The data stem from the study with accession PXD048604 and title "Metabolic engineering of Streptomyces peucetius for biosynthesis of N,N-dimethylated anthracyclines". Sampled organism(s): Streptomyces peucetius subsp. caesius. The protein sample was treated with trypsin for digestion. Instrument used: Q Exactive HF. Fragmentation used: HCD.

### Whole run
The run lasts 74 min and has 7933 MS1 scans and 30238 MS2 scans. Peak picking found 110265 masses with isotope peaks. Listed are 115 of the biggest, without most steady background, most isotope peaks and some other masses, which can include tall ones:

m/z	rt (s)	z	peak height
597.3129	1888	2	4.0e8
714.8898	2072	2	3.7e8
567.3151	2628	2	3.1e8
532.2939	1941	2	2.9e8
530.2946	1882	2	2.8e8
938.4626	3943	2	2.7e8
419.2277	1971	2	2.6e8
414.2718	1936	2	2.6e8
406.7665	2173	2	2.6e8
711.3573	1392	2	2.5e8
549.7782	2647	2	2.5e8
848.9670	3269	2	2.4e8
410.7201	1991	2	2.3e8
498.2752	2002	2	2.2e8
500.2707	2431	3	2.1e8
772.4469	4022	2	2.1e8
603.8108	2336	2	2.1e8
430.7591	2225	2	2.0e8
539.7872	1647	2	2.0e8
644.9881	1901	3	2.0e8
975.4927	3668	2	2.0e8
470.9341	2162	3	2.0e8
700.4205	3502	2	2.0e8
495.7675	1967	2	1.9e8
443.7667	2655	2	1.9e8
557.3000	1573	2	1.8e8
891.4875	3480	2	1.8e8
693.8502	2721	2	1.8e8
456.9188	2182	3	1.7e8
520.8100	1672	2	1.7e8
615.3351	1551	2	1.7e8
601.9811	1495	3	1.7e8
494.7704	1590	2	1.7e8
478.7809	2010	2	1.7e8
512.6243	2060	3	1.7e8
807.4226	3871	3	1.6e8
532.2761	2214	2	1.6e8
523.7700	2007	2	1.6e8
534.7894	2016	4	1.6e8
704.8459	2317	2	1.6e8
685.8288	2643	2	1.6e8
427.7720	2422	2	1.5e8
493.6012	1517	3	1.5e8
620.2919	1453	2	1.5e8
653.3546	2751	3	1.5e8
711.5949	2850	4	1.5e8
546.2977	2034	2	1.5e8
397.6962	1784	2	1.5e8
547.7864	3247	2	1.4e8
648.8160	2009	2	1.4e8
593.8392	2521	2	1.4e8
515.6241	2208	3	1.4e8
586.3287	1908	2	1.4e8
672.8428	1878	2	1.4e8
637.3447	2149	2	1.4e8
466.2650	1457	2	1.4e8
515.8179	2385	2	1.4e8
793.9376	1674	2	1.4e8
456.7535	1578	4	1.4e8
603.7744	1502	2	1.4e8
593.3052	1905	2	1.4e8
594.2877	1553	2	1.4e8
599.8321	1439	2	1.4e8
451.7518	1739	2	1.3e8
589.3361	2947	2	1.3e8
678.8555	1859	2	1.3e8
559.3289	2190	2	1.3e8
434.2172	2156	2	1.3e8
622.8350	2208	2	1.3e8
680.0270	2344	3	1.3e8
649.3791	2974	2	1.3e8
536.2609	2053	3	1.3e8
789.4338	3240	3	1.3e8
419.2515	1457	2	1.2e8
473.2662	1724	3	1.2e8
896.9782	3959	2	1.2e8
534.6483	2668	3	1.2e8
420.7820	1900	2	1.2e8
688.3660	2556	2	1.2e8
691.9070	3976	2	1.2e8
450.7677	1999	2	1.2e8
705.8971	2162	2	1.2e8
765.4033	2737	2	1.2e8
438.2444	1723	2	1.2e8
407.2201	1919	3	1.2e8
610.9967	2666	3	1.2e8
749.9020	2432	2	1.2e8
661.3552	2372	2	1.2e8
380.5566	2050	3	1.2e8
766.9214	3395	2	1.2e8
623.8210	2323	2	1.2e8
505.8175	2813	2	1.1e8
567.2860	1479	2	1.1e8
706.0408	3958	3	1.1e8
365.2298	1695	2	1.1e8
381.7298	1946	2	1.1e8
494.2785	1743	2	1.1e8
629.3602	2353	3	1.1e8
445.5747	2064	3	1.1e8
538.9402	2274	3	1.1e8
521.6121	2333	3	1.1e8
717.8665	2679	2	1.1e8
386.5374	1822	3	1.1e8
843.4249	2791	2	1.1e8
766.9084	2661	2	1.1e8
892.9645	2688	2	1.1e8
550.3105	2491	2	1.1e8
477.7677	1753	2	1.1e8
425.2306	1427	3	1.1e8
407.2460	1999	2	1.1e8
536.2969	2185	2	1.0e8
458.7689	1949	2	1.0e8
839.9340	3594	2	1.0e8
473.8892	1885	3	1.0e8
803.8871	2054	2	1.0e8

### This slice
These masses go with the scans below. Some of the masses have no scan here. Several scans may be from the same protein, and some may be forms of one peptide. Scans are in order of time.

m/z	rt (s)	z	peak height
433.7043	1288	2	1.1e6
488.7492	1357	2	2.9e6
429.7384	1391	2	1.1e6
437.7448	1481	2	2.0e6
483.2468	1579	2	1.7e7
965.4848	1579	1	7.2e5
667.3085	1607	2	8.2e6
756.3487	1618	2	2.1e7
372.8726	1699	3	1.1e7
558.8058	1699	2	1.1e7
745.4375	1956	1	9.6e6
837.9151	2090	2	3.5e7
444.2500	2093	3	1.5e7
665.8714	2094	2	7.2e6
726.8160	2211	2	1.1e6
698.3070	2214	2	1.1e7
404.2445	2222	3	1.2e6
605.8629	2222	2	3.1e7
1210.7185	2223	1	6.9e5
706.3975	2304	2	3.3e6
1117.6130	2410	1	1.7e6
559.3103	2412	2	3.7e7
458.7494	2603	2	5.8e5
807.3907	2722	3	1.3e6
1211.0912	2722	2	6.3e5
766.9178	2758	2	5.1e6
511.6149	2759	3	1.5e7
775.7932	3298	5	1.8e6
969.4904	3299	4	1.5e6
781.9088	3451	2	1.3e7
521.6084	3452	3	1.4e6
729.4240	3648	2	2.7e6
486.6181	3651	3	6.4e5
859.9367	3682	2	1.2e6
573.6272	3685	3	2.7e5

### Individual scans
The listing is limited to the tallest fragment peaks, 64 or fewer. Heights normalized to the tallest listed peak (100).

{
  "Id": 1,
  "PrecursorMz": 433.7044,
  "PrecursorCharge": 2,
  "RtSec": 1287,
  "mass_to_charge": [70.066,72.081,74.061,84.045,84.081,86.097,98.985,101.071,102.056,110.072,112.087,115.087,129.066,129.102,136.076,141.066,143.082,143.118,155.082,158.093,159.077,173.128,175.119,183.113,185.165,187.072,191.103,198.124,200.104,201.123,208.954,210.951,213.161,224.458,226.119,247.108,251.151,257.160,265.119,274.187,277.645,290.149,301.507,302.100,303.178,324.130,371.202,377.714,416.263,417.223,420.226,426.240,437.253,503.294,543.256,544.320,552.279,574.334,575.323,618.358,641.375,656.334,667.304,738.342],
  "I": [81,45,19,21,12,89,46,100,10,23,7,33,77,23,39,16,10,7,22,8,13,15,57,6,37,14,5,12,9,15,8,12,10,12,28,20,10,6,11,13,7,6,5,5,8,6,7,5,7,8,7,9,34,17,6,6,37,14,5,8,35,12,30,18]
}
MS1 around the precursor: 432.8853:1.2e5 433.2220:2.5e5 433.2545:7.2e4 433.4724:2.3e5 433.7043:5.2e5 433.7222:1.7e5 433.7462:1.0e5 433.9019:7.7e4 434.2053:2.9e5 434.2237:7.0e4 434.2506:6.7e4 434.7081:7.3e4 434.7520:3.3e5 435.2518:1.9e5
Possible identities:
1. GAADDYVR (prob. 0.99)
From: NAD(P)H-binding protein (OGH68_21605, A0ABY6I9W7)
Assignments:
imm. V: 72.081
a2: 101.071
imm. R-NH3: 112.087
b2: 129.066
imm. Y: 136.076
y1-NH3: 158.093
y1: 175.119
b3: 200.104
y2-NH3: 257.160
y2: 274.187
ADD internal: 302.100
y3-NH3: 420.226
y3: 437.253
y4: 552.279
y5: 667.304
y6: 738.342

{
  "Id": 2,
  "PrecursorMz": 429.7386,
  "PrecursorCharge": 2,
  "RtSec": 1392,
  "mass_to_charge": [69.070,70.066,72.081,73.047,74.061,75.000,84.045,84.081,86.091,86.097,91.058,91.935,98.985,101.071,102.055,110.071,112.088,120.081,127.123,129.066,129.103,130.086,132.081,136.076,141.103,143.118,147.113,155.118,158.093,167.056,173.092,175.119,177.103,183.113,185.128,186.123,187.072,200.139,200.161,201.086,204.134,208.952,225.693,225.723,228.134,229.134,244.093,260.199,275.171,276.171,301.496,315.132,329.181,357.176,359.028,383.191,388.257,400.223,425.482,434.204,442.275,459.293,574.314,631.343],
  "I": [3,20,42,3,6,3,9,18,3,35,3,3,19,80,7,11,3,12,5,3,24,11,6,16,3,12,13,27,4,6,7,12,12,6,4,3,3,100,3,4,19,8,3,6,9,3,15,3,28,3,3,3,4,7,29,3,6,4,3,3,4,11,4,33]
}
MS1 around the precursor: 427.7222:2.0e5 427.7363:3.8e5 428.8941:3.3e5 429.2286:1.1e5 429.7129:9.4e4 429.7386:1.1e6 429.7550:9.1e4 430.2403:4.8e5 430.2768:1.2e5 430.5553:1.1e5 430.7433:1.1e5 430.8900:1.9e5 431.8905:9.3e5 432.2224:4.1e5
Possible identities:
1. [+57.0215]-AVGDALAGK (prob. 0.85)
2. something unlisted (prob. 0.15)
From: DUF3107 domain-containing protein (OGH68_24140, A0ABY6IB80)
Assignments:
imm. V: 72.081
imm. K-NH3: 84.081
imm. L/I: 86.097
a1: 101.071
b1: 129.066
y1-H2O: 129.103
y1-NH3: 130.086
y1: 147.113
AL internal: 185.128
y2-H2O: 186.123
DA internal: 187.072
a2: 200.139
y2: 204.134
b2: 228.134
GDA internal: 244.093
y3: 275.171
GDAL internal: 357.176
y4: 388.257
y5: 459.293
y7: 631.343

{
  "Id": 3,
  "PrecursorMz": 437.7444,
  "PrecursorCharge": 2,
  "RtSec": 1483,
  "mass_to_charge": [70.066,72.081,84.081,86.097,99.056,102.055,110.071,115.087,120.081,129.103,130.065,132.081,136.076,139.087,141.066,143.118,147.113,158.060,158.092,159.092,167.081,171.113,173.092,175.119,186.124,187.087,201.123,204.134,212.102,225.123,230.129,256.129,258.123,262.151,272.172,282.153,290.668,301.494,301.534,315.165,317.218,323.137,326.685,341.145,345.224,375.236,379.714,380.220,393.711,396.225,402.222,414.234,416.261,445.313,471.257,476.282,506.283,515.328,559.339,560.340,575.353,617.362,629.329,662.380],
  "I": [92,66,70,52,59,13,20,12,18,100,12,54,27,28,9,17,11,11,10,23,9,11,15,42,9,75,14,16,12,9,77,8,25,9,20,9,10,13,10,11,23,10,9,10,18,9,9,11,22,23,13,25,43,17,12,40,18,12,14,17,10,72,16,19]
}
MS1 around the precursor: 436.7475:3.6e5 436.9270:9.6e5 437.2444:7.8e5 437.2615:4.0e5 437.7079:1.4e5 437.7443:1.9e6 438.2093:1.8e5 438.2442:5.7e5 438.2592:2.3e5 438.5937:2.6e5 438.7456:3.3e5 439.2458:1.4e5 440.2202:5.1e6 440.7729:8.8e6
Possible identities:
1. AWGDKLGK (prob. 0.99)
Assignments:
imm. K-NH3: 84.081
imm. L/I: 86.097
y1-H2O: 129.103
y1: 147.113
imm. W: 159.092
y2-H2O: 186.124
y2: 204.134
a2: 230.129
b2: 258.123
y3: 317.218
y7-NH3 2+: 393.711
y7 2+: 402.222
GDKL internal: 414.234
y4: 445.313
y5: 560.340
y6: 617.362

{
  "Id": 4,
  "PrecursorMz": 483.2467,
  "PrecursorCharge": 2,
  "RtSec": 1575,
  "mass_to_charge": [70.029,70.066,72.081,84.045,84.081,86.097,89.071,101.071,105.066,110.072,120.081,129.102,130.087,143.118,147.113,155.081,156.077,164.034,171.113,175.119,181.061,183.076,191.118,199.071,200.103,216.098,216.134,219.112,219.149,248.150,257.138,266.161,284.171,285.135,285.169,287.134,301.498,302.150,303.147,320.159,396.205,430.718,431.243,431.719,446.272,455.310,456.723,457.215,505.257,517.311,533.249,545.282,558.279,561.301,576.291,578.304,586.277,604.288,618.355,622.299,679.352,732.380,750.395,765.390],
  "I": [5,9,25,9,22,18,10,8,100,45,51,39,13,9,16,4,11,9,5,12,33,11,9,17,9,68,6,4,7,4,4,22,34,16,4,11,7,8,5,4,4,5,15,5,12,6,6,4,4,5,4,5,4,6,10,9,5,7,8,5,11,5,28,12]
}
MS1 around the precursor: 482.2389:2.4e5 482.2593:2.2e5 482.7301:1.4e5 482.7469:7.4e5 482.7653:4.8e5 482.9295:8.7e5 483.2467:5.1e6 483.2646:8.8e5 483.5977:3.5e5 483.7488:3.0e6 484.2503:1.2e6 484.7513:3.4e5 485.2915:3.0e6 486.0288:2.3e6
Possible identities:
1. SQATFFHK (prob. 0.99)
Assignments:
imm. Q-NH3: 84.045
imm. K-NH3: 84.081
imm. Q: 101.071
imm. H: 110.072
imm. F: 120.081
y1-H2O: 129.102
y1-NH3: 130.087
y1: 147.113
b2-NH3: 199.071
b2: 216.098
y2-H2O: 266.161
y2: 284.171
b3: 287.134
ATF-H2O internal: 302.150
ATF internal: 320.159
y7-H2O 2+: 430.718
y3: 431.243
TFFH internal: 533.249
y4: 578.304
y5: 679.352
y6-H2O: 732.380
y6: 750.395

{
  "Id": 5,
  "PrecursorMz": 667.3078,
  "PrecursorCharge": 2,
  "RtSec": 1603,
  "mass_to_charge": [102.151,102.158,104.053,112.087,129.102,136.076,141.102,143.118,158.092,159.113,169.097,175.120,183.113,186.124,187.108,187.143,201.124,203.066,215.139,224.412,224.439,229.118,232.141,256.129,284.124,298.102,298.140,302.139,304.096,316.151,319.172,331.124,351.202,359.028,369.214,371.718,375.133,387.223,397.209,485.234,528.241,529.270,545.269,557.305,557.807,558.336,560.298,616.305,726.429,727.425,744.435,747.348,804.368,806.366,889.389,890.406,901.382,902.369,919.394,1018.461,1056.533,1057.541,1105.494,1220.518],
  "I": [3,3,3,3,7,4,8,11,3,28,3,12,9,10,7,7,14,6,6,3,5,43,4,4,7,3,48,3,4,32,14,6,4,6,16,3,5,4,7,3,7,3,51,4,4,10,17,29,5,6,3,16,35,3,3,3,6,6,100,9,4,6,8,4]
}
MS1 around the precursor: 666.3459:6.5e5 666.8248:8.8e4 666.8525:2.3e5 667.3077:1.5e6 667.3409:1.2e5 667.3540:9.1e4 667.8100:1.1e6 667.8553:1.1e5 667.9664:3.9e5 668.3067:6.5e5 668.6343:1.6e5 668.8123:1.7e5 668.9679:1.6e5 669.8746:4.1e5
Possible identities:
1. LDSVN[+0.9840]GMAPESGR (prob. 0.99)
Assignments:
imm. M: 104.053
imm. R-NH3: 112.087
AP-CO internal: 141.102
y1-NH3: 158.092
SV-CO internal: 159.113
AP internal: 169.097
y1: 175.120
SV internal: 187.108
a2: 201.124
DS internal: 203.066
b2: 229.118
y2: 232.141
b3-H2O: 298.140
N[+0.9840]GM internal: 304.096
b3: 316.151
y3: 319.172
N[+0.9840]GMA internal: 375.133
b4-H2O: 397.209
y5-NH3: 528.241
y5: 545.269
y6: 616.305
y7: 747.348
y8: 804.368
y9-H2O: 901.382
y9-NH3: 902.369
y9: 919.394
y10: 1018.461
y11: 1105.494
y12: 1220.518

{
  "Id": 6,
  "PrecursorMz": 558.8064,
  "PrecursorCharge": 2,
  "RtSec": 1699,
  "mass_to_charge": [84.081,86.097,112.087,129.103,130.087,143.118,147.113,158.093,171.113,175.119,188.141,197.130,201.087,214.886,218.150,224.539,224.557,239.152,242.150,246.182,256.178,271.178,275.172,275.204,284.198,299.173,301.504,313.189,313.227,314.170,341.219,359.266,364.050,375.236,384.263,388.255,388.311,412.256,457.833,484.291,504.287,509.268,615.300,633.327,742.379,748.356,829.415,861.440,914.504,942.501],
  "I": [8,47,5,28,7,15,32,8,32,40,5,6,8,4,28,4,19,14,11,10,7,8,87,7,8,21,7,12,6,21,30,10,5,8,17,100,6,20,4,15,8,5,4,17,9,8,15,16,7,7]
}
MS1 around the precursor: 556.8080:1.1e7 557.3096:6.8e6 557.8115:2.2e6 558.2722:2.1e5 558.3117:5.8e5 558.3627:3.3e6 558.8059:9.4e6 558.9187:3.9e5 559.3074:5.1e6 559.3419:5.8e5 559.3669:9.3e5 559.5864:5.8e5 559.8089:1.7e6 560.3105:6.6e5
Possible identities:
1. VRLDEESLR (prob. 0.99)
Assignments:
imm. L/I: 86.097
imm. R-NH3: 112.087
y1-NH3: 158.093
y1: 175.119
b2-NH3: 239.152
b2: 256.178
y2-NH3: 271.178
y3: 375.236
b4: 484.291
y4: 504.287
y8 2+: 509.268
y5: 633.327
b6: 742.379
y6: 748.356
b7: 829.415
y7: 861.440
a8: 914.504
b8: 942.501

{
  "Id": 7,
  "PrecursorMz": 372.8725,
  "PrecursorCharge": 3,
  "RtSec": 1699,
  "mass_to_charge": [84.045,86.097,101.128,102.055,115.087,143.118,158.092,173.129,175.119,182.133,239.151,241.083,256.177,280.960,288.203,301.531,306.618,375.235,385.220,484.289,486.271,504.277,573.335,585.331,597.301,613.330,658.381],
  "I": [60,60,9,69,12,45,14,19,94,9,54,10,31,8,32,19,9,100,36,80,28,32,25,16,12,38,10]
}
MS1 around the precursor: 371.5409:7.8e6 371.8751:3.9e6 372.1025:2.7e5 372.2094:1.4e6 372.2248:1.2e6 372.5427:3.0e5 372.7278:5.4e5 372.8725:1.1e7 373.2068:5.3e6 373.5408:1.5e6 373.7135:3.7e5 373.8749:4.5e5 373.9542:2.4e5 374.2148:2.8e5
Same neutral mass as scan 6, at another charge and at about the same time. The peaks in common include that scan's b2, b4, y1, y3 and y4.
Possible identities:
1. VRLDEESLR (prob. 0.99)
Assignments:
imm. E-H2O: 84.045
imm. L/I: 86.097
imm. E: 102.055
y1-NH3: 158.092
y1: 175.119
b2-NH3: 239.151
b2: 256.177
y2: 288.203
y3: 375.235
RLD internal: 385.220
b4: 484.289
y4-H2O: 486.271
y4: 504.277
b5: 613.330

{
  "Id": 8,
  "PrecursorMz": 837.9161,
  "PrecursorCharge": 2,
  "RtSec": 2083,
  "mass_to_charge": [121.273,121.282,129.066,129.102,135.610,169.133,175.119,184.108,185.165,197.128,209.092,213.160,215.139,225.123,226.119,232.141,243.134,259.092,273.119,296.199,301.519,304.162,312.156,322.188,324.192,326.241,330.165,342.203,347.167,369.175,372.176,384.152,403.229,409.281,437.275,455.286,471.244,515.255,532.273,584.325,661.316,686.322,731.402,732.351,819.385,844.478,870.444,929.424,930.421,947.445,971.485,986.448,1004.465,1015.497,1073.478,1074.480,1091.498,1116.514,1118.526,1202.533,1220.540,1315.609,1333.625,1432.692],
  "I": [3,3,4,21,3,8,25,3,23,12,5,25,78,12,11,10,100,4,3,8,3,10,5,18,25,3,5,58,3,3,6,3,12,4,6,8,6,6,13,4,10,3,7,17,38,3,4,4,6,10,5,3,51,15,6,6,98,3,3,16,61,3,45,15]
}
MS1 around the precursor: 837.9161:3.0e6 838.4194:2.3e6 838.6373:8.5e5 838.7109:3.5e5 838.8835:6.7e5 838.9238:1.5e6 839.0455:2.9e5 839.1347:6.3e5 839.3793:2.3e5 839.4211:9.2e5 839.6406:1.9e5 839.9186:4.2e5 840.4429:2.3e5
Possible identities:
1. EIVLESGQSAEEVER (prob. 0.99)
From: DUF3107 domain-containing protein (OGH68_24140, A0ABY6IB80)
Assignments:
y1: 175.119
IV-CO internal: 185.165
IV internal: 213.160
a2: 215.139
b2-H2O: 225.123
b2: 243.134
EE internal: 259.092
SGQ internal: 273.119
y2: 304.162
LES-H2O internal: 312.156
b3-H2O: 324.192
IVL internal: 326.241
LES internal: 330.165
b3: 342.203
y3: 403.229
b4-H2O: 437.275
b4: 455.286
y4: 532.273
b5: 584.325
y5: 661.316
y6: 732.351
y7: 819.385
y8-H2O: 929.424
y8-NH3: 930.421
y8: 947.445
y9-H2O: 986.448
y9: 1004.465
y10-H2O: 1073.478
y10-NH3: 1074.480
y10: 1091.498
y11-H2O: 1202.533
y11: 1220.540
y12-H2O: 1315.609
y12: 1333.625
y13: 1432.692

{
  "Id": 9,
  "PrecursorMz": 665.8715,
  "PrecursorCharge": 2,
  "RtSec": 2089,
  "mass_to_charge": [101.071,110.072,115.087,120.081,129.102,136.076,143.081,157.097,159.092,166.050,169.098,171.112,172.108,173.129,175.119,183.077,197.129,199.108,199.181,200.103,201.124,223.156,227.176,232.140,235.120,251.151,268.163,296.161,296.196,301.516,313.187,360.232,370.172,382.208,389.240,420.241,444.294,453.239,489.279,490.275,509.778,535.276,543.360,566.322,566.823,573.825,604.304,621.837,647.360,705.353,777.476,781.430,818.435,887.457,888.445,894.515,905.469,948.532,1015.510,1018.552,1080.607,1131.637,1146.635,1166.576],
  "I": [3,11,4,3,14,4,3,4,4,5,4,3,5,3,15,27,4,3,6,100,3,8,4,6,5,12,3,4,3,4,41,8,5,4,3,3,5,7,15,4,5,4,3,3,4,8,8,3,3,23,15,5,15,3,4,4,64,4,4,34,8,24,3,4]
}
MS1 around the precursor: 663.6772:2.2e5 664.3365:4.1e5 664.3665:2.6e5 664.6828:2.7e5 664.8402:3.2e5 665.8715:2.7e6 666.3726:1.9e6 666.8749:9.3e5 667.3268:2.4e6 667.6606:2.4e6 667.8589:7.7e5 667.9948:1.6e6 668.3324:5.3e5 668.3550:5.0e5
Possible identities:
1. AQLLSLTDEKGR (prob. 0.99)
From: DUF3107 domain-containing protein (OGH68_24140, A0ABY6IB80)
Assignments:
imm. Q: 101.071
a2: 172.108
LS-CO internal: 173.129
y1: 175.119
b2-NH3: 183.077
LL-CO internal: 199.181
b2: 200.103
LS internal: 201.124
LL internal: 227.176
y2: 232.140
b3-NH3: 296.161
b3: 313.187
y3: 360.232
y8 2+: 453.239
y4: 489.279
y9 2+: 509.778
y10 2+: 566.322
y10 2+ iso1: 566.823
y5: 604.304
y11-NH3 2+: 621.837
y6: 705.353
y7: 818.435
y8-H2O: 887.457
y8-NH3: 888.445
y8: 905.469
y9: 1018.552
y10: 1131.637

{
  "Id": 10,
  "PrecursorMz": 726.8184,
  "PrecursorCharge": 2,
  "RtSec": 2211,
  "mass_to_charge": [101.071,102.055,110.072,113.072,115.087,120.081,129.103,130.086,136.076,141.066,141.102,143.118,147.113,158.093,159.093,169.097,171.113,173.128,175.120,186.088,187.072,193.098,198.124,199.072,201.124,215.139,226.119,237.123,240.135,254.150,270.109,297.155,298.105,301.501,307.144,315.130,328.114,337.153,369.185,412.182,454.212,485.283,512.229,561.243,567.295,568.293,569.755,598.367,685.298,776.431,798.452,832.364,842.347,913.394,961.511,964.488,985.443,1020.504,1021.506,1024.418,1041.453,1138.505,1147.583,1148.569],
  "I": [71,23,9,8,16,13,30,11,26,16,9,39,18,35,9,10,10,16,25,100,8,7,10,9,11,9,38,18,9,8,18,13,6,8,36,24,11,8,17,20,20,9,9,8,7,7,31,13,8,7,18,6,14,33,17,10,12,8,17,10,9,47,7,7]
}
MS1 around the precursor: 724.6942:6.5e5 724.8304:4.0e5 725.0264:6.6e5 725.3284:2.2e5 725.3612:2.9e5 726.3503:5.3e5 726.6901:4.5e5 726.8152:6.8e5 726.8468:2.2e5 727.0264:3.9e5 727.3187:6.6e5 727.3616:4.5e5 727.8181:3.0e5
Possible identities:
1. [+57.0215]-AGEPQADC[+57.0215]LFC[+57.0215]K (prob. 0.70)
2. something unlisted (prob. 0.30)
From: Histidine triad nucleotide-binding protein (OGH68_11545, A0ABY6I5E8), if the peptide is right
Assignments:
a1: 101.071
imm. E: 102.055
imm. F: 120.081
y1-H2O: 129.103
y1-NH3: 130.086
y1: 147.113
a2: 158.093
b2: 186.088
GE internal: 187.072
PQ-CO internal: 198.124
PQ internal: 226.119
PQA internal: 297.155
y2: 307.144
b3: 315.130
b4: 412.182
y3: 454.212
y8-H2O 2+: 512.229
y9-NH3 2+: 561.243
y4: 567.295
y9 2+: 569.755
PQADC[+57.0215]L internal: 685.298
y6: 842.347
y7: 913.394
y8-NH3: 1024.418
y8: 1041.453
y9: 1138.505

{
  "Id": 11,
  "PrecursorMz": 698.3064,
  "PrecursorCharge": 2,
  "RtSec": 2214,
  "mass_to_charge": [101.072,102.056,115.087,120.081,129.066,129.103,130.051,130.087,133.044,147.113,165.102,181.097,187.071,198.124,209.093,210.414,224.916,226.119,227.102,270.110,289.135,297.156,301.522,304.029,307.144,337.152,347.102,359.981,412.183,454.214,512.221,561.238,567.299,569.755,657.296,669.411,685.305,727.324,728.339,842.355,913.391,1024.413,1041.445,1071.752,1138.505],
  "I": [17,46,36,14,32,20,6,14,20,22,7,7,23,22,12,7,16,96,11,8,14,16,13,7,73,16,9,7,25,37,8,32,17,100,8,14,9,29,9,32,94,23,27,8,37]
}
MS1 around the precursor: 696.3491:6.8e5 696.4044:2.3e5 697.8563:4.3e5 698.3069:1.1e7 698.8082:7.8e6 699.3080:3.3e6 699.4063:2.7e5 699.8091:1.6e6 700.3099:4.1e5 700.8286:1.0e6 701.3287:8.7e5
Possible identities:
1. AGEPQADC[+57.0215]LFC[+57.0215]K (prob. 0.99)
From: Histidine triad nucleotide-binding protein (OGH68_11545, A0ABY6I5E8)
Assignments:
a2: 101.072
imm. E: 102.056
imm. F: 120.081
b2: 129.066
y1-H2O: 129.103
y1-NH3: 130.087
imm. C(cam): 133.044
y1: 147.113
GE internal: 187.071
PQ-CO internal: 198.124
EP-H2O internal: 209.093
PQ internal: 226.119
EP internal: 227.102
y2-H2O: 289.135
PQA internal: 297.156
y2: 307.144
b4-H2O: 337.152
ADC[+57.0215] internal: 347.102
GEPQ internal: 412.183
y3: 454.214
y8-H2O 2+: 512.221
y9-NH3 2+: 561.238
y4: 567.299
y9 2+: 569.755
y5: 727.324
y6: 842.355
y7: 913.391
y8: 1041.445
y9: 1138.505

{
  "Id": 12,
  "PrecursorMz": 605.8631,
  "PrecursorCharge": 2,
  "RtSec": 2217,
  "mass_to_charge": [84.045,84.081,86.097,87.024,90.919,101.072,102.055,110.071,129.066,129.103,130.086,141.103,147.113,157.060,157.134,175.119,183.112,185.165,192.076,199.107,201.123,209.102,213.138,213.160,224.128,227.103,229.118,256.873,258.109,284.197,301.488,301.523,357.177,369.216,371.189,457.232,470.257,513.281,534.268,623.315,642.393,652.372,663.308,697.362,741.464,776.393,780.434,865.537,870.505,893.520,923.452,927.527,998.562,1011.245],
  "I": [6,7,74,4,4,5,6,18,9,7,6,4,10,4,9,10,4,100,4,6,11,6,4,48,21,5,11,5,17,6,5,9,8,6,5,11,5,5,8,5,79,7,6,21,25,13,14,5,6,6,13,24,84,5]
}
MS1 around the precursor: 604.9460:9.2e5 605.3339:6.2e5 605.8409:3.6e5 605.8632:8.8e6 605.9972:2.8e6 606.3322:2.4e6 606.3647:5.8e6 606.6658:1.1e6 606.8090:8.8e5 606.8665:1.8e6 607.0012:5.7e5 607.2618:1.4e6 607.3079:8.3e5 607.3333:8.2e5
Possible identities:
1. IVAGEVPATVVR (prob. 0.99)
From: Histidine triad nucleotide-binding protein (OGH68_11545, A0ABY6I5E8)
Assignments:
imm. E-H2O: 84.045
imm. L/I: 86.097
AG-CO internal: 101.072
imm. E: 102.055
AG internal: 129.066
y1: 175.119
TV-H2O internal: 183.112
a2: 185.165
TV internal: 201.123
b2: 213.160
EV internal: 229.118
AGE internal: 258.109
b3: 284.197
VAGE internal: 357.177
VPAT internal: 369.216
b5: 470.257
y6: 642.393
y7: 741.464
y8: 870.505
y9: 927.527
y10: 998.562
Further peaks fit a co-eluting peptide: ALDRPVQLPEPSSPGPR (3+), giving y5 513.281, y7 697.362, b7 780.434, b8 893.520, y9 923.452

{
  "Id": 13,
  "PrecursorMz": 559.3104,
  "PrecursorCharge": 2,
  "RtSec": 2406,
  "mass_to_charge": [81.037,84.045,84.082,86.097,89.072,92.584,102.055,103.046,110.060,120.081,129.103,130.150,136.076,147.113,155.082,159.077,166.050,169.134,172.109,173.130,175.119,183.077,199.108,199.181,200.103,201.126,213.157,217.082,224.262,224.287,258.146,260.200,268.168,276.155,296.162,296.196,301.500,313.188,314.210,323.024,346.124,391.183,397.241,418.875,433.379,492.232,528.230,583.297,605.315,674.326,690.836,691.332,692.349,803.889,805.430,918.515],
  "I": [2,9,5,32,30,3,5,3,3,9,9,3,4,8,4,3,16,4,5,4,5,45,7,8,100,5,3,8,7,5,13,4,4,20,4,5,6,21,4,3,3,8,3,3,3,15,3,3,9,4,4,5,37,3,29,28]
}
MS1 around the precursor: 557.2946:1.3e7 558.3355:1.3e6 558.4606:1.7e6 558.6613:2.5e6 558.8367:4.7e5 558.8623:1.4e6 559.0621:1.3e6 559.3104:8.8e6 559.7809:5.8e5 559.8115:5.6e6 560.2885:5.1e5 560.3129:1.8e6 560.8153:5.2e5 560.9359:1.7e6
Relative to scan 9, this peptide measures about 213.12 Da lighter. Recurring here: that scan's b2 and b3. Moved by the same mass: scan 9's y3 to 147.113 (y1 here), y4 to 276.155 (y2 here), y5 to 391.183 (y3 here), y6 to 492.232 (y4 here), y7 to 605.315 (y5 here).
Possible identities:
1. AQLLSLTDEK (prob. 0.99)
From: DUF3107 domain-containing protein (OGH68_24140, A0ABY6IB80)
Assignments:
imm. E-H2O: 84.045
imm. K-NH3: 84.082
imm. L/I: 86.097
imm. E: 102.055
y1-H2O: 129.103
y1: 147.113
a2: 172.109
LS-CO internal: 173.130
b2-NH3: 183.077
b2: 200.103
LS internal: 201.126
TD internal: 217.082
y2-H2O: 258.146
y2: 276.155
b3-NH3: 296.162
LLS-H2O internal: 296.196
b3: 313.188
LLS internal: 314.210
TDE internal: 346.124
y3: 391.183
y4: 492.232
y5: 605.315
y6: 692.349
y7: 805.430
y8: 918.515

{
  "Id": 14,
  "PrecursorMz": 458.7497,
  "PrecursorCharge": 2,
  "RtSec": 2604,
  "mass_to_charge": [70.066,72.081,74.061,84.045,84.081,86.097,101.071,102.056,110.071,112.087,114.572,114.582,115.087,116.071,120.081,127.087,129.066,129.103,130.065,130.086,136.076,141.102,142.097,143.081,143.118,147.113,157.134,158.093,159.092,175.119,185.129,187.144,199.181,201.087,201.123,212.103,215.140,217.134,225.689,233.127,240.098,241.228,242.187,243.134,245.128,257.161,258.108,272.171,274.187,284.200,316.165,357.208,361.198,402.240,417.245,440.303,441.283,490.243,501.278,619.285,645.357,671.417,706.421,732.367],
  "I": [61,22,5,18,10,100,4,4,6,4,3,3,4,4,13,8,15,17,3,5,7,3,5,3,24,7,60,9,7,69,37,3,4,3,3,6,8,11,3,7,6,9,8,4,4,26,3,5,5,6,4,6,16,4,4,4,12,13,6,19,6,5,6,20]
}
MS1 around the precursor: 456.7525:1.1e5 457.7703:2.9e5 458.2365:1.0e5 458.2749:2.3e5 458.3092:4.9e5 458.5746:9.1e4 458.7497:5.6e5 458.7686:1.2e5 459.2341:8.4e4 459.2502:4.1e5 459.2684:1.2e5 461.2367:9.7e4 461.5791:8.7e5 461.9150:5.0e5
Possible identities:
1. ALLEEWR (prob. 0.99)
From: SRPBCC family protein (OGH68_04090, A0ABY6I4A6)
Assignments:
imm. E-H2O: 84.045
imm. L/I: 86.097
imm. E: 102.056
imm. R-NH3: 112.087
a2: 157.134
y1-NH3: 158.093
imm. W: 159.092
y1: 175.119
b2: 185.129
LE-CO internal: 215.140
LE internal: 243.134
y2: 361.198
y3: 490.243
y4: 619.285
y5: 732.367

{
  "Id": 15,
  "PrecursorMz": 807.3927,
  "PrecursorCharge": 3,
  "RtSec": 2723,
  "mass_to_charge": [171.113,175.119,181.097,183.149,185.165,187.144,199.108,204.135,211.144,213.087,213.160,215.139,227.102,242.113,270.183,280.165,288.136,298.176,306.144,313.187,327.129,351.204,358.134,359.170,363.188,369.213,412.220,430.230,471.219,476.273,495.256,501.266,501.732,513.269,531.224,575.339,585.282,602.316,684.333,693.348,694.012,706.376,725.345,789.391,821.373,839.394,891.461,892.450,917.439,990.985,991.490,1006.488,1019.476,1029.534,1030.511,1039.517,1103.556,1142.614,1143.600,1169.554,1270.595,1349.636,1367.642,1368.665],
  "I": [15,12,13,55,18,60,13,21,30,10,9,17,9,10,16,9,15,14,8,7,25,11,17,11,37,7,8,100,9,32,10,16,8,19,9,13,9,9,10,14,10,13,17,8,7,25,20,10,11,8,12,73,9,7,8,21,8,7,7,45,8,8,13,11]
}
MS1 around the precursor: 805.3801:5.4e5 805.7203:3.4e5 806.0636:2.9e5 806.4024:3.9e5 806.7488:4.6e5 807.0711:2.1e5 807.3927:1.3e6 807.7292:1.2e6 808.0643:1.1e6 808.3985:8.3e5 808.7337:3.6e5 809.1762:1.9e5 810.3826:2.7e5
Possible identities:
1. TIPISAGSPDNPTYN[+0.9840]GQMVISEK (prob. 0.90)
Assignments:
a2: 187.144
b2: 215.139
GSP internal: 242.113
PIS-H2O internal: 280.165
PIS internal: 298.176
PDN internal: 327.129
y3: 363.188
PISA internal: 369.213
y4: 476.273
PISAGS internal: 513.269
y5: 575.339
y10 2+: 585.282
y12 2+: 684.333
y6: 706.376
y8: 891.461
y9: 1006.488
y10: 1169.554
y11: 1270.595
y12-H2O: 1349.636
y12: 1367.642

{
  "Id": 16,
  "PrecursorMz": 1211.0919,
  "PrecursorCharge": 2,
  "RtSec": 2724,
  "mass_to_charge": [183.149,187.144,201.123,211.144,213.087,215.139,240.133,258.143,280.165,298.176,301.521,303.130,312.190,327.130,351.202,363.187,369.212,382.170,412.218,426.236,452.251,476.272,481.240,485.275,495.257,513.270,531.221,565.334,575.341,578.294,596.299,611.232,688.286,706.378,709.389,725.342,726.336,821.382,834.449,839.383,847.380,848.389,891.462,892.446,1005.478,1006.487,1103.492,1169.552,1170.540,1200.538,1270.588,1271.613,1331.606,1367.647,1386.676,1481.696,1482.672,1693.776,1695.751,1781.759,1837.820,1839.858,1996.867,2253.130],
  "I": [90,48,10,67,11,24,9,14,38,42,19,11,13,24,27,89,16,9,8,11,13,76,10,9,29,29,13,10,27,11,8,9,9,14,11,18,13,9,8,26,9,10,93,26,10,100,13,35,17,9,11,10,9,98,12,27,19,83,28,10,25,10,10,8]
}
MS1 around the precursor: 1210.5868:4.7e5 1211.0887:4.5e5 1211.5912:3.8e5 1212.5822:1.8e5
Possible identities:
1. TIPISAGSPDNPTYN[+0.9840]GQMVISEK with an M+1 precursor (prob. 0.90)
Assignments:
IP-CO internal: 183.149
a2: 187.144
IS internal: 201.123
IP internal: 211.144
PD internal: 213.087
b2: 215.139
y2-H2O: 258.143
PIS-H2O internal: 280.165
PIS internal: 298.176
SAGS internal: 303.130
b3: 312.190
PDN internal: 327.130
y3: 363.187
PISA internal: 369.212
PISAG internal: 426.236
y4: 476.272
PISAGS internal: 513.270
b6-H2O: 565.334
y5: 575.341
y6: 706.378
b8-H2O: 709.389
y7: 834.449
y15 2+: 847.380
y8: 891.462
y9: 1006.487
y10: 1169.552
y11: 1270.588
y12: 1367.647
y13: 1481.696
y15: 1693.776
y17: 1837.820

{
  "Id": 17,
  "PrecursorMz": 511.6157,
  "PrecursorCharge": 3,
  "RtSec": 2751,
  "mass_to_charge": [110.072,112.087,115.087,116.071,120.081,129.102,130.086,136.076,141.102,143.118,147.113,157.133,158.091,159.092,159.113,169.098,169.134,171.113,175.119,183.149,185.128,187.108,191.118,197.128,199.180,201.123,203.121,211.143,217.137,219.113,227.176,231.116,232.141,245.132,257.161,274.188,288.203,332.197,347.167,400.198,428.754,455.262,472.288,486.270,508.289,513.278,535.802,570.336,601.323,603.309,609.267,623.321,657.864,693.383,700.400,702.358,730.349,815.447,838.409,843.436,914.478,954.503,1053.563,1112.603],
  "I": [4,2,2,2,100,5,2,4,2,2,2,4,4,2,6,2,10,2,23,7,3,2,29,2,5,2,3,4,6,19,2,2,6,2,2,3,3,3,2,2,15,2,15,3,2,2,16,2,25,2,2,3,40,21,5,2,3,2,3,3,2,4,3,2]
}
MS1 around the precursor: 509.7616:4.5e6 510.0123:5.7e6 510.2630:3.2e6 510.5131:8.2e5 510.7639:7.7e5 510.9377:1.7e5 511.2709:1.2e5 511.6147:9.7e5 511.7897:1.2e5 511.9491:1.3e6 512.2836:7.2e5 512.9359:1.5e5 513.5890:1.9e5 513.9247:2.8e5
Possible identities:
1. FALMVDRVEPTVR (prob. 0.99)
Assignments:
imm. R-NH3: 112.087
imm. F: 120.081
AL-CO internal: 157.133
y1-NH3: 158.091
y1: 175.119
AL internal: 185.128
a2: 191.118
TV internal: 201.123
MV-CO internal: 203.121
LM-CO internal: 217.137
b2: 219.113
MV internal: 231.116
LM internal: 245.132
y2-NH3: 257.161
y2: 274.188
b3: 332.197
y7 2+: 428.754
y4-NH3: 455.262
y4: 472.288
y8 2+: 486.270
y9 2+: 535.802
y11 2+: 657.864
y12 2+: 693.383
y6: 700.400
y8-NH3: 954.503
y9-NH3: 1053.563

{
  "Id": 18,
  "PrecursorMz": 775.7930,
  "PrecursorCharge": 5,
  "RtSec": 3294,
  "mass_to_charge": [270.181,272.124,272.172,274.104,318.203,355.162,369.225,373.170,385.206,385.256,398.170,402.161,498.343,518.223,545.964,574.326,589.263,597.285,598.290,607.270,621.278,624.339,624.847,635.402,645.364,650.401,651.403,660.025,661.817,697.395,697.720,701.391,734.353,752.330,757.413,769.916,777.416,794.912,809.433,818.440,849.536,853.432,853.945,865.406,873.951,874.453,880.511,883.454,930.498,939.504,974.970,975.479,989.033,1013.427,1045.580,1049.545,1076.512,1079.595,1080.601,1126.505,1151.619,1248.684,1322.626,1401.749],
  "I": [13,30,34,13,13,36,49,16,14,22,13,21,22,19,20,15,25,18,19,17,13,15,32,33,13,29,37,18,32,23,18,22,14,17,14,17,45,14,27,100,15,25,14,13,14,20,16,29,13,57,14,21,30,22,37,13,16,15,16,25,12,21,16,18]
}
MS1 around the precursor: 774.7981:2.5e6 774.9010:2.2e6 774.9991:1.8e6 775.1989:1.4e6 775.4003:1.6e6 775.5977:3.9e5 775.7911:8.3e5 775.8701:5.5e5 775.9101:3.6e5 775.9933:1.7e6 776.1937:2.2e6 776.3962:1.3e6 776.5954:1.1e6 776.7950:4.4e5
Possible identities:
1. AATEYAYLTGDQTEDGVLVLEPHGEGHTATIHLLPR (prob. 0.90)
Assignments:
GVL internal: 270.181
DGV internal: 272.124
y2: 272.172
TGD internal: 274.104
y5 2+: 318.203
b4-H2O: 355.162
b4: 373.170
DGVL internal: 385.206
y3: 385.256
YAY internal: 398.170
TGDQ internal: 402.161
y4: 498.343
b5-H2O: 518.223
y15 3+: 545.964
b6-H2O: 589.263
b6: 607.270
y5: 635.402
y19 3+: 697.395
y13 2+: 701.391
b7-H2O: 752.330
y14 2+: 769.916
y15-H2O 2+: 809.433
y15 2+: 818.440
y7: 849.536
b8-H2O: 865.406
y16-H2O 2+: 873.951
y16-NH3 2+: 874.453
y17-H2O 2+: 930.498
y17 2+: 939.504
y18 2+: 989.033
y19 2+: 1045.580
y13: 1401.749

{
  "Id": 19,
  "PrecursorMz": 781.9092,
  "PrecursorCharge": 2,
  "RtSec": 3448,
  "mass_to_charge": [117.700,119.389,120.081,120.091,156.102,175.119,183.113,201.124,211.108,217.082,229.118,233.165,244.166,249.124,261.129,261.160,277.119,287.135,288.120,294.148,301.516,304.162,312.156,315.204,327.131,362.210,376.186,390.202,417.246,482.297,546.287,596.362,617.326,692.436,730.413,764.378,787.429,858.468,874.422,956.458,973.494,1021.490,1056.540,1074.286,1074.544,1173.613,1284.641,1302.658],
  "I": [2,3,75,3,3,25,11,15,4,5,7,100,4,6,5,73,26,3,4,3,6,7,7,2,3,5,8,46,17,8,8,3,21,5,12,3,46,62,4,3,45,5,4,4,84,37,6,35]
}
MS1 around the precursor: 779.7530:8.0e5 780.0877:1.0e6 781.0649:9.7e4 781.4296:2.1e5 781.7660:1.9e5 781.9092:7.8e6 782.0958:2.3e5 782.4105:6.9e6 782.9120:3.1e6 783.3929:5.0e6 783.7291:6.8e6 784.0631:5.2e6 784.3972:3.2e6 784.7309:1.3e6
Possible identities:
1. LFEVTDAGLAELER (prob. 0.99)
Assignments:
imm. F: 120.081
y1: 175.119
VT-H2O internal: 183.113
VT internal: 201.124
EV-H2O internal: 211.108
TD internal: 217.082
EV internal: 229.118
a2: 233.165
FE-CO internal: 249.124
b2: 261.160
FE internal: 277.119
y2-NH3: 287.135
TDA internal: 288.120
y2: 304.162
a3: 362.210
FEV internal: 376.186
b3: 390.202
y3: 417.246
y4: 546.287
y5: 617.326
y6: 730.413
y7: 787.429
y8: 858.468
y9: 973.494
y10-H2O: 1056.540
y10: 1074.544
y11: 1173.613
y12-H2O: 1284.641
y12: 1302.658

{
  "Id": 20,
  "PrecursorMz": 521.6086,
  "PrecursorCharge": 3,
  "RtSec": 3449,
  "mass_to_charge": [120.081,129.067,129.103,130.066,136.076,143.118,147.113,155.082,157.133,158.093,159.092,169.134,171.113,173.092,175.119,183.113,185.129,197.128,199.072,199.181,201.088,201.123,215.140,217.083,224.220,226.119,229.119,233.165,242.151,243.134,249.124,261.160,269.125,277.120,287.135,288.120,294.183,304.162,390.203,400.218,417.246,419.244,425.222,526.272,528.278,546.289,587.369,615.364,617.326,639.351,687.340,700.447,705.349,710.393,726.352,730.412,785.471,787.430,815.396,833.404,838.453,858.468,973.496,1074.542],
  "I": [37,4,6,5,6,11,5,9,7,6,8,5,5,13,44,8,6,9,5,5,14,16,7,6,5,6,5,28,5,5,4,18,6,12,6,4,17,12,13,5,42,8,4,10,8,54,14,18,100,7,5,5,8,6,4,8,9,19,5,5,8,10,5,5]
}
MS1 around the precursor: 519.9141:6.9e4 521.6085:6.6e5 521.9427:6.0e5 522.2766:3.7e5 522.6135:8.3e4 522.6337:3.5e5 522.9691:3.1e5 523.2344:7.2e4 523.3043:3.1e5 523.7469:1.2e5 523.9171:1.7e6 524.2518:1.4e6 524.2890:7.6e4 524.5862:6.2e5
Same neutral mass as scan 19, at another charge and at about the same time. Recurring here: that scan's y3, y4, y5, y6, y7, y8, y9 and y10.
Possible identities:
1. LFEVTDAGLAELER (prob. 0.99)
Assignments:
imm. F: 120.081
AG internal: 129.067
GL-CO internal: 143.118
LA-CO internal: 157.133
y1-NH3: 158.093
GL internal: 171.113
AE-CO internal: 173.092
y1: 175.119
VT-H2O internal: 183.113
LA internal: 185.129
TD-H2O internal: 199.072
AE internal: 201.088
VT internal: 201.123
EL-CO internal: 215.140
TD internal: 217.083
EV internal: 229.119
a2: 233.165
AGL internal: 242.151
EL internal: 243.134
FE-CO internal: 249.124
b2: 261.160
FE internal: 277.120
y2-NH3: 287.135
TDA internal: 288.120
y2: 304.162
b3: 390.203
y3-NH3: 400.218
y3: 417.246
y4-H2O: 528.278
y4: 546.289
y5: 617.326
b6-H2O: 687.340
b6: 705.349
y6: 730.412
y7: 787.430
b8-H2O: 815.396
b8: 833.404
y8: 858.468
y9: 973.496
y10: 1074.542

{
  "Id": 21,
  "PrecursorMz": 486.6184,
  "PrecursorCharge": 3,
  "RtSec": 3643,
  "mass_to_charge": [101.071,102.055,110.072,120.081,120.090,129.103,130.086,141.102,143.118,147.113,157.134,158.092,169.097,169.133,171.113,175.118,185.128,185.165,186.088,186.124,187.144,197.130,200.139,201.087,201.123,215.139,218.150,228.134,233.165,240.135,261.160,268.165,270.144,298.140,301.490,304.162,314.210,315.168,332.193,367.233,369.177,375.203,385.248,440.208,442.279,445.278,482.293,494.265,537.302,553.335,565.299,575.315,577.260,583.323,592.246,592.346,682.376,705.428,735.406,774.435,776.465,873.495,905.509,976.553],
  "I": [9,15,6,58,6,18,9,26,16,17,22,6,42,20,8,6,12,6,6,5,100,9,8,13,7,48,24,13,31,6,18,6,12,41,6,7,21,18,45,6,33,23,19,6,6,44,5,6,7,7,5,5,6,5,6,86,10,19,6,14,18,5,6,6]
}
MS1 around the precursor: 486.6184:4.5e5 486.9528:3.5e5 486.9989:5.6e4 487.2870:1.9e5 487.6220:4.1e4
Possible identities:
1. TLVAPAEAIFLNAK (prob. 0.99)
Assignments:
imm. E: 102.055
imm. F: 120.081
y1-H2O: 129.103
y1-NH3: 130.086
AP-CO internal: 141.102
VA-CO internal: 143.118
y1: 147.113
AI-CO internal: 157.134
NA-CO internal: 158.092
AP internal: 169.097
VA internal: 171.113
AI internal: 185.128
NA internal: 186.088
a2: 187.144
b2-H2O: 197.130
y2-H2O: 200.139
AE internal: 201.087
y2-NH3: 201.123
b2: 215.139
y2: 218.150
LN internal: 228.134
IF-CO internal: 233.165
APA internal: 240.135
IF internal: 261.160
VAP internal: 268.165
PAE internal: 298.140
b3: 314.210
y3-NH3: 315.168
y3: 332.193
b4-H2O: 367.233
APAE internal: 369.177
FLN internal: 375.203
b4: 385.248
y4: 445.278
b5: 482.293
y10 2+: 537.302
b6: 553.335
y5-NH3: 575.315
y5: 592.346
b7: 682.376
y6: 705.428
b8-H2O: 735.406
y7: 776.465
y8: 905.509
y9: 976.553

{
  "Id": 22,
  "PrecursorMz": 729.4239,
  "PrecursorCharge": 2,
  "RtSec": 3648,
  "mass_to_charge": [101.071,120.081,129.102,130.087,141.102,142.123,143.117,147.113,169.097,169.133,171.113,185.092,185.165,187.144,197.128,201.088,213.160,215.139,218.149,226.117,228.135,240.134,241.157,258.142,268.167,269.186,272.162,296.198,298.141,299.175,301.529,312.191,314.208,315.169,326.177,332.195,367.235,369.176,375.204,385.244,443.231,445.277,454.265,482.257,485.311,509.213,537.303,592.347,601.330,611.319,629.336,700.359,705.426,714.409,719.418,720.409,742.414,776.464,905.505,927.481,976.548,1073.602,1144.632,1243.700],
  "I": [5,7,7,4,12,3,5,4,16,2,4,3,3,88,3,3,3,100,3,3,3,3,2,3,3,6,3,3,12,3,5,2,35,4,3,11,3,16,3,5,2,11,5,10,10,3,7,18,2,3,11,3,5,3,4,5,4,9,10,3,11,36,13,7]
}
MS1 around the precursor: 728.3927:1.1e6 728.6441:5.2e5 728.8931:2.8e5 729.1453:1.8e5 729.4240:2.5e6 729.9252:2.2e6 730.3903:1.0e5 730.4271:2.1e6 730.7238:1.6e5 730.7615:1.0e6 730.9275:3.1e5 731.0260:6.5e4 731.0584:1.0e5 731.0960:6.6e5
Same neutral mass as scan 21, in a different charge state and at about the same time. Recurring here: scan 21's y3, y4, y5, y6, y7, y8, y9 and y10 2+.
Possible identities:
1. TLVAPAEAIFLNAK (prob. 0.99)
Assignments:
imm. F: 120.081
y1-H2O: 129.102
y1-NH3: 130.087
AP-CO internal: 141.102
VA-CO internal: 143.117
y1: 147.113
AP internal: 169.097
VA internal: 171.113
LV-CO internal: 185.165
a2: 187.144
b2-H2O: 197.128
AE internal: 201.088
LV internal: 213.160
b2: 215.139
y2: 218.149
LN internal: 228.135
APA internal: 240.134
VAP internal: 268.167
b3-H2O: 296.198
PAE internal: 298.141
b3: 314.208
y3-NH3: 315.169
y3: 332.195
b4-H2O: 367.235
APAE internal: 369.176
FLN internal: 375.204
b4: 385.244
y4: 445.277
PAEAI internal: 482.257
y10 2+: 537.303
y5: 592.347
y6: 705.426
prec-H2O 2+: 720.409
y7: 776.464
y8: 905.505
y9: 976.548
y10: 1073.602
y11: 1144.632
y12: 1243.700

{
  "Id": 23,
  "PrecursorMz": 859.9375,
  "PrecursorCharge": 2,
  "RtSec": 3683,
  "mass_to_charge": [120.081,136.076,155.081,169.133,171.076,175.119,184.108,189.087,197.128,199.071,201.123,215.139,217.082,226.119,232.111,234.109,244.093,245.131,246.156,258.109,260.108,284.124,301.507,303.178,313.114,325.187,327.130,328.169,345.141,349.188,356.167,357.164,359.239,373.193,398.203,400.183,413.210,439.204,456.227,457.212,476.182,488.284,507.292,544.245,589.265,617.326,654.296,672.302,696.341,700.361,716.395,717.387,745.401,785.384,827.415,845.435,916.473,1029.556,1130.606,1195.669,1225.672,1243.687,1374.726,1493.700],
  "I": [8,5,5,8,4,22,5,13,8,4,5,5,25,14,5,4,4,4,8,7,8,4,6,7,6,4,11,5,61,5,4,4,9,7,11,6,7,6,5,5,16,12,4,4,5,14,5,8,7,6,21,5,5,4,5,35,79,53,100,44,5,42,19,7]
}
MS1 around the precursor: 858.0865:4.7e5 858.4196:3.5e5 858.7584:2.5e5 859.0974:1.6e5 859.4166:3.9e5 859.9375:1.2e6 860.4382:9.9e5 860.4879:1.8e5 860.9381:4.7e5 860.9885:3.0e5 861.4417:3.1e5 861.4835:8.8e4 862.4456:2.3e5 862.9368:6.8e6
Possible identities:
1. SEQMLTLAEVEEIAR (prob. 0.99)
Assignments:
y1: 175.119
a2: 189.087
LT-H2O internal: 197.128
b2-H2O: 199.071
LT internal: 215.139
b2: 217.082
QM-CO internal: 232.111
ML internal: 245.131
y2: 246.156
EQ internal: 258.109
QM internal: 260.108
b3-H2O: 327.130
b3: 345.141
y3: 359.239
QML internal: 373.193
b4: 476.182
y4: 488.284
b5: 589.265
y5: 617.326
b6-H2O: 672.302
y6: 716.395
b7-H2O: 785.384
y7: 845.435
y8: 916.473
y9: 1029.556
y10: 1130.606
y11-H2O: 1225.672
y11: 1243.687
y12: 1374.726

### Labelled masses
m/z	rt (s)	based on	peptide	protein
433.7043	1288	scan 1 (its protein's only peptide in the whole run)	GAADDYVR	NAD(P)H-binding protein (A0ABY6I9W7) (rests on one peptide)
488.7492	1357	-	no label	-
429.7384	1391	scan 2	[+57.0215]-AVGDALAGK	DUF3107 domain-containing protein (A0ABY6IB80)
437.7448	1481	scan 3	AWGDKLGK	-
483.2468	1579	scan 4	SQATFFHK	-
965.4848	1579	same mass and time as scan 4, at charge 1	SQATFFHK	-
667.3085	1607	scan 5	LDSVN[+0.9840]GMAPESGR	-
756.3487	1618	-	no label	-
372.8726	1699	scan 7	VRLDEESLR	-
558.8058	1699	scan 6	VRLDEESLR	-
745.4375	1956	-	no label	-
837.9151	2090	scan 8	EIVLESGQSAEEVER	DUF3107 domain-containing protein (A0ABY6IB80)
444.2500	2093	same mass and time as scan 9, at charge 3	AQLLSLTDEKGR	DUF3107 domain-containing protein (A0ABY6IB80)
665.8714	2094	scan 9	AQLLSLTDEKGR	DUF3107 domain-containing protein (A0ABY6IB80)
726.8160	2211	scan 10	[+57.0215]-AGEPQADC[+57.0215]LFC[+57.0215]K (uncertain)	Histidine triad nucleotide-binding protein (A0ABY6I5E8), if the peptide is right
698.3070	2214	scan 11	AGEPQADC[+57.0215]LFC[+57.0215]K	Histidine triad nucleotide-binding protein (A0ABY6I5E8)
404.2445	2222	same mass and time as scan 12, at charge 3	IVAGEVPATVVR	Histidine triad nucleotide-binding protein (A0ABY6I5E8)
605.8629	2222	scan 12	IVAGEVPATVVR	Histidine triad nucleotide-binding protein (A0ABY6I5E8)
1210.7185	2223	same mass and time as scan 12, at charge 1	IVAGEVPATVVR	Histidine triad nucleotide-binding protein (A0ABY6I5E8)
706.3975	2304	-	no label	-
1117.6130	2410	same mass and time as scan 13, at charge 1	AQLLSLTDEK	DUF3107 domain-containing protein (A0ABY6IB80)
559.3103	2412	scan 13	AQLLSLTDEK	DUF3107 domain-containing protein (A0ABY6IB80)
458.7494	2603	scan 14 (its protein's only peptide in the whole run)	ALLEEWR	SRPBCC family protein (A0ABY6I4A6) (rests on one peptide)
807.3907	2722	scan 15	TIPISAGSPDNPTYN[+0.9840]GQMVISEK	-
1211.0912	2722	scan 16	TIPISAGSPDNPTYN[+0.9840]GQMVISEK with an M+1 precursor	-
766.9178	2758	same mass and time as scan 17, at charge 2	FALMVDRVEPTVR	-
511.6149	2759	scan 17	FALMVDRVEPTVR	-
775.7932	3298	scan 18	AATEYAYLTGDQTEDGVLVLEPHGEGHTATIHLLPR	-
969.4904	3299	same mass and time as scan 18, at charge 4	AATEYAYLTGDQTEDGVLVLEPHGEGHTATIHLLPR	-
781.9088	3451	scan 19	LFEVTDAGLAELER	-
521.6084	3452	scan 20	LFEVTDAGLAELER	-
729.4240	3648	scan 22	TLVAPAEAIFLNAK	-
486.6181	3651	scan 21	TLVAPAEAIFLNAK	-
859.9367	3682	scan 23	SEQMLTLAEVEEIAR	-
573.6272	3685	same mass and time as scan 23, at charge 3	SEQMLTLAEVEEIAR	-

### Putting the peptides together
- Scans 2, 8, 9 and 13: 4 peptides of DUF3107 domain-containing protein (OGH68_24140, A0ABY6IB80). These scans cover residues 13-48 of its 75 residues.
- Scans 11 and 12: 2 peptides of Histidine triad nucleotide-binding protein (OGH68_11545, A0ABY6I5E8). These scans cover residues 2-25 of its 119 residues. Scan 10 may belong here too.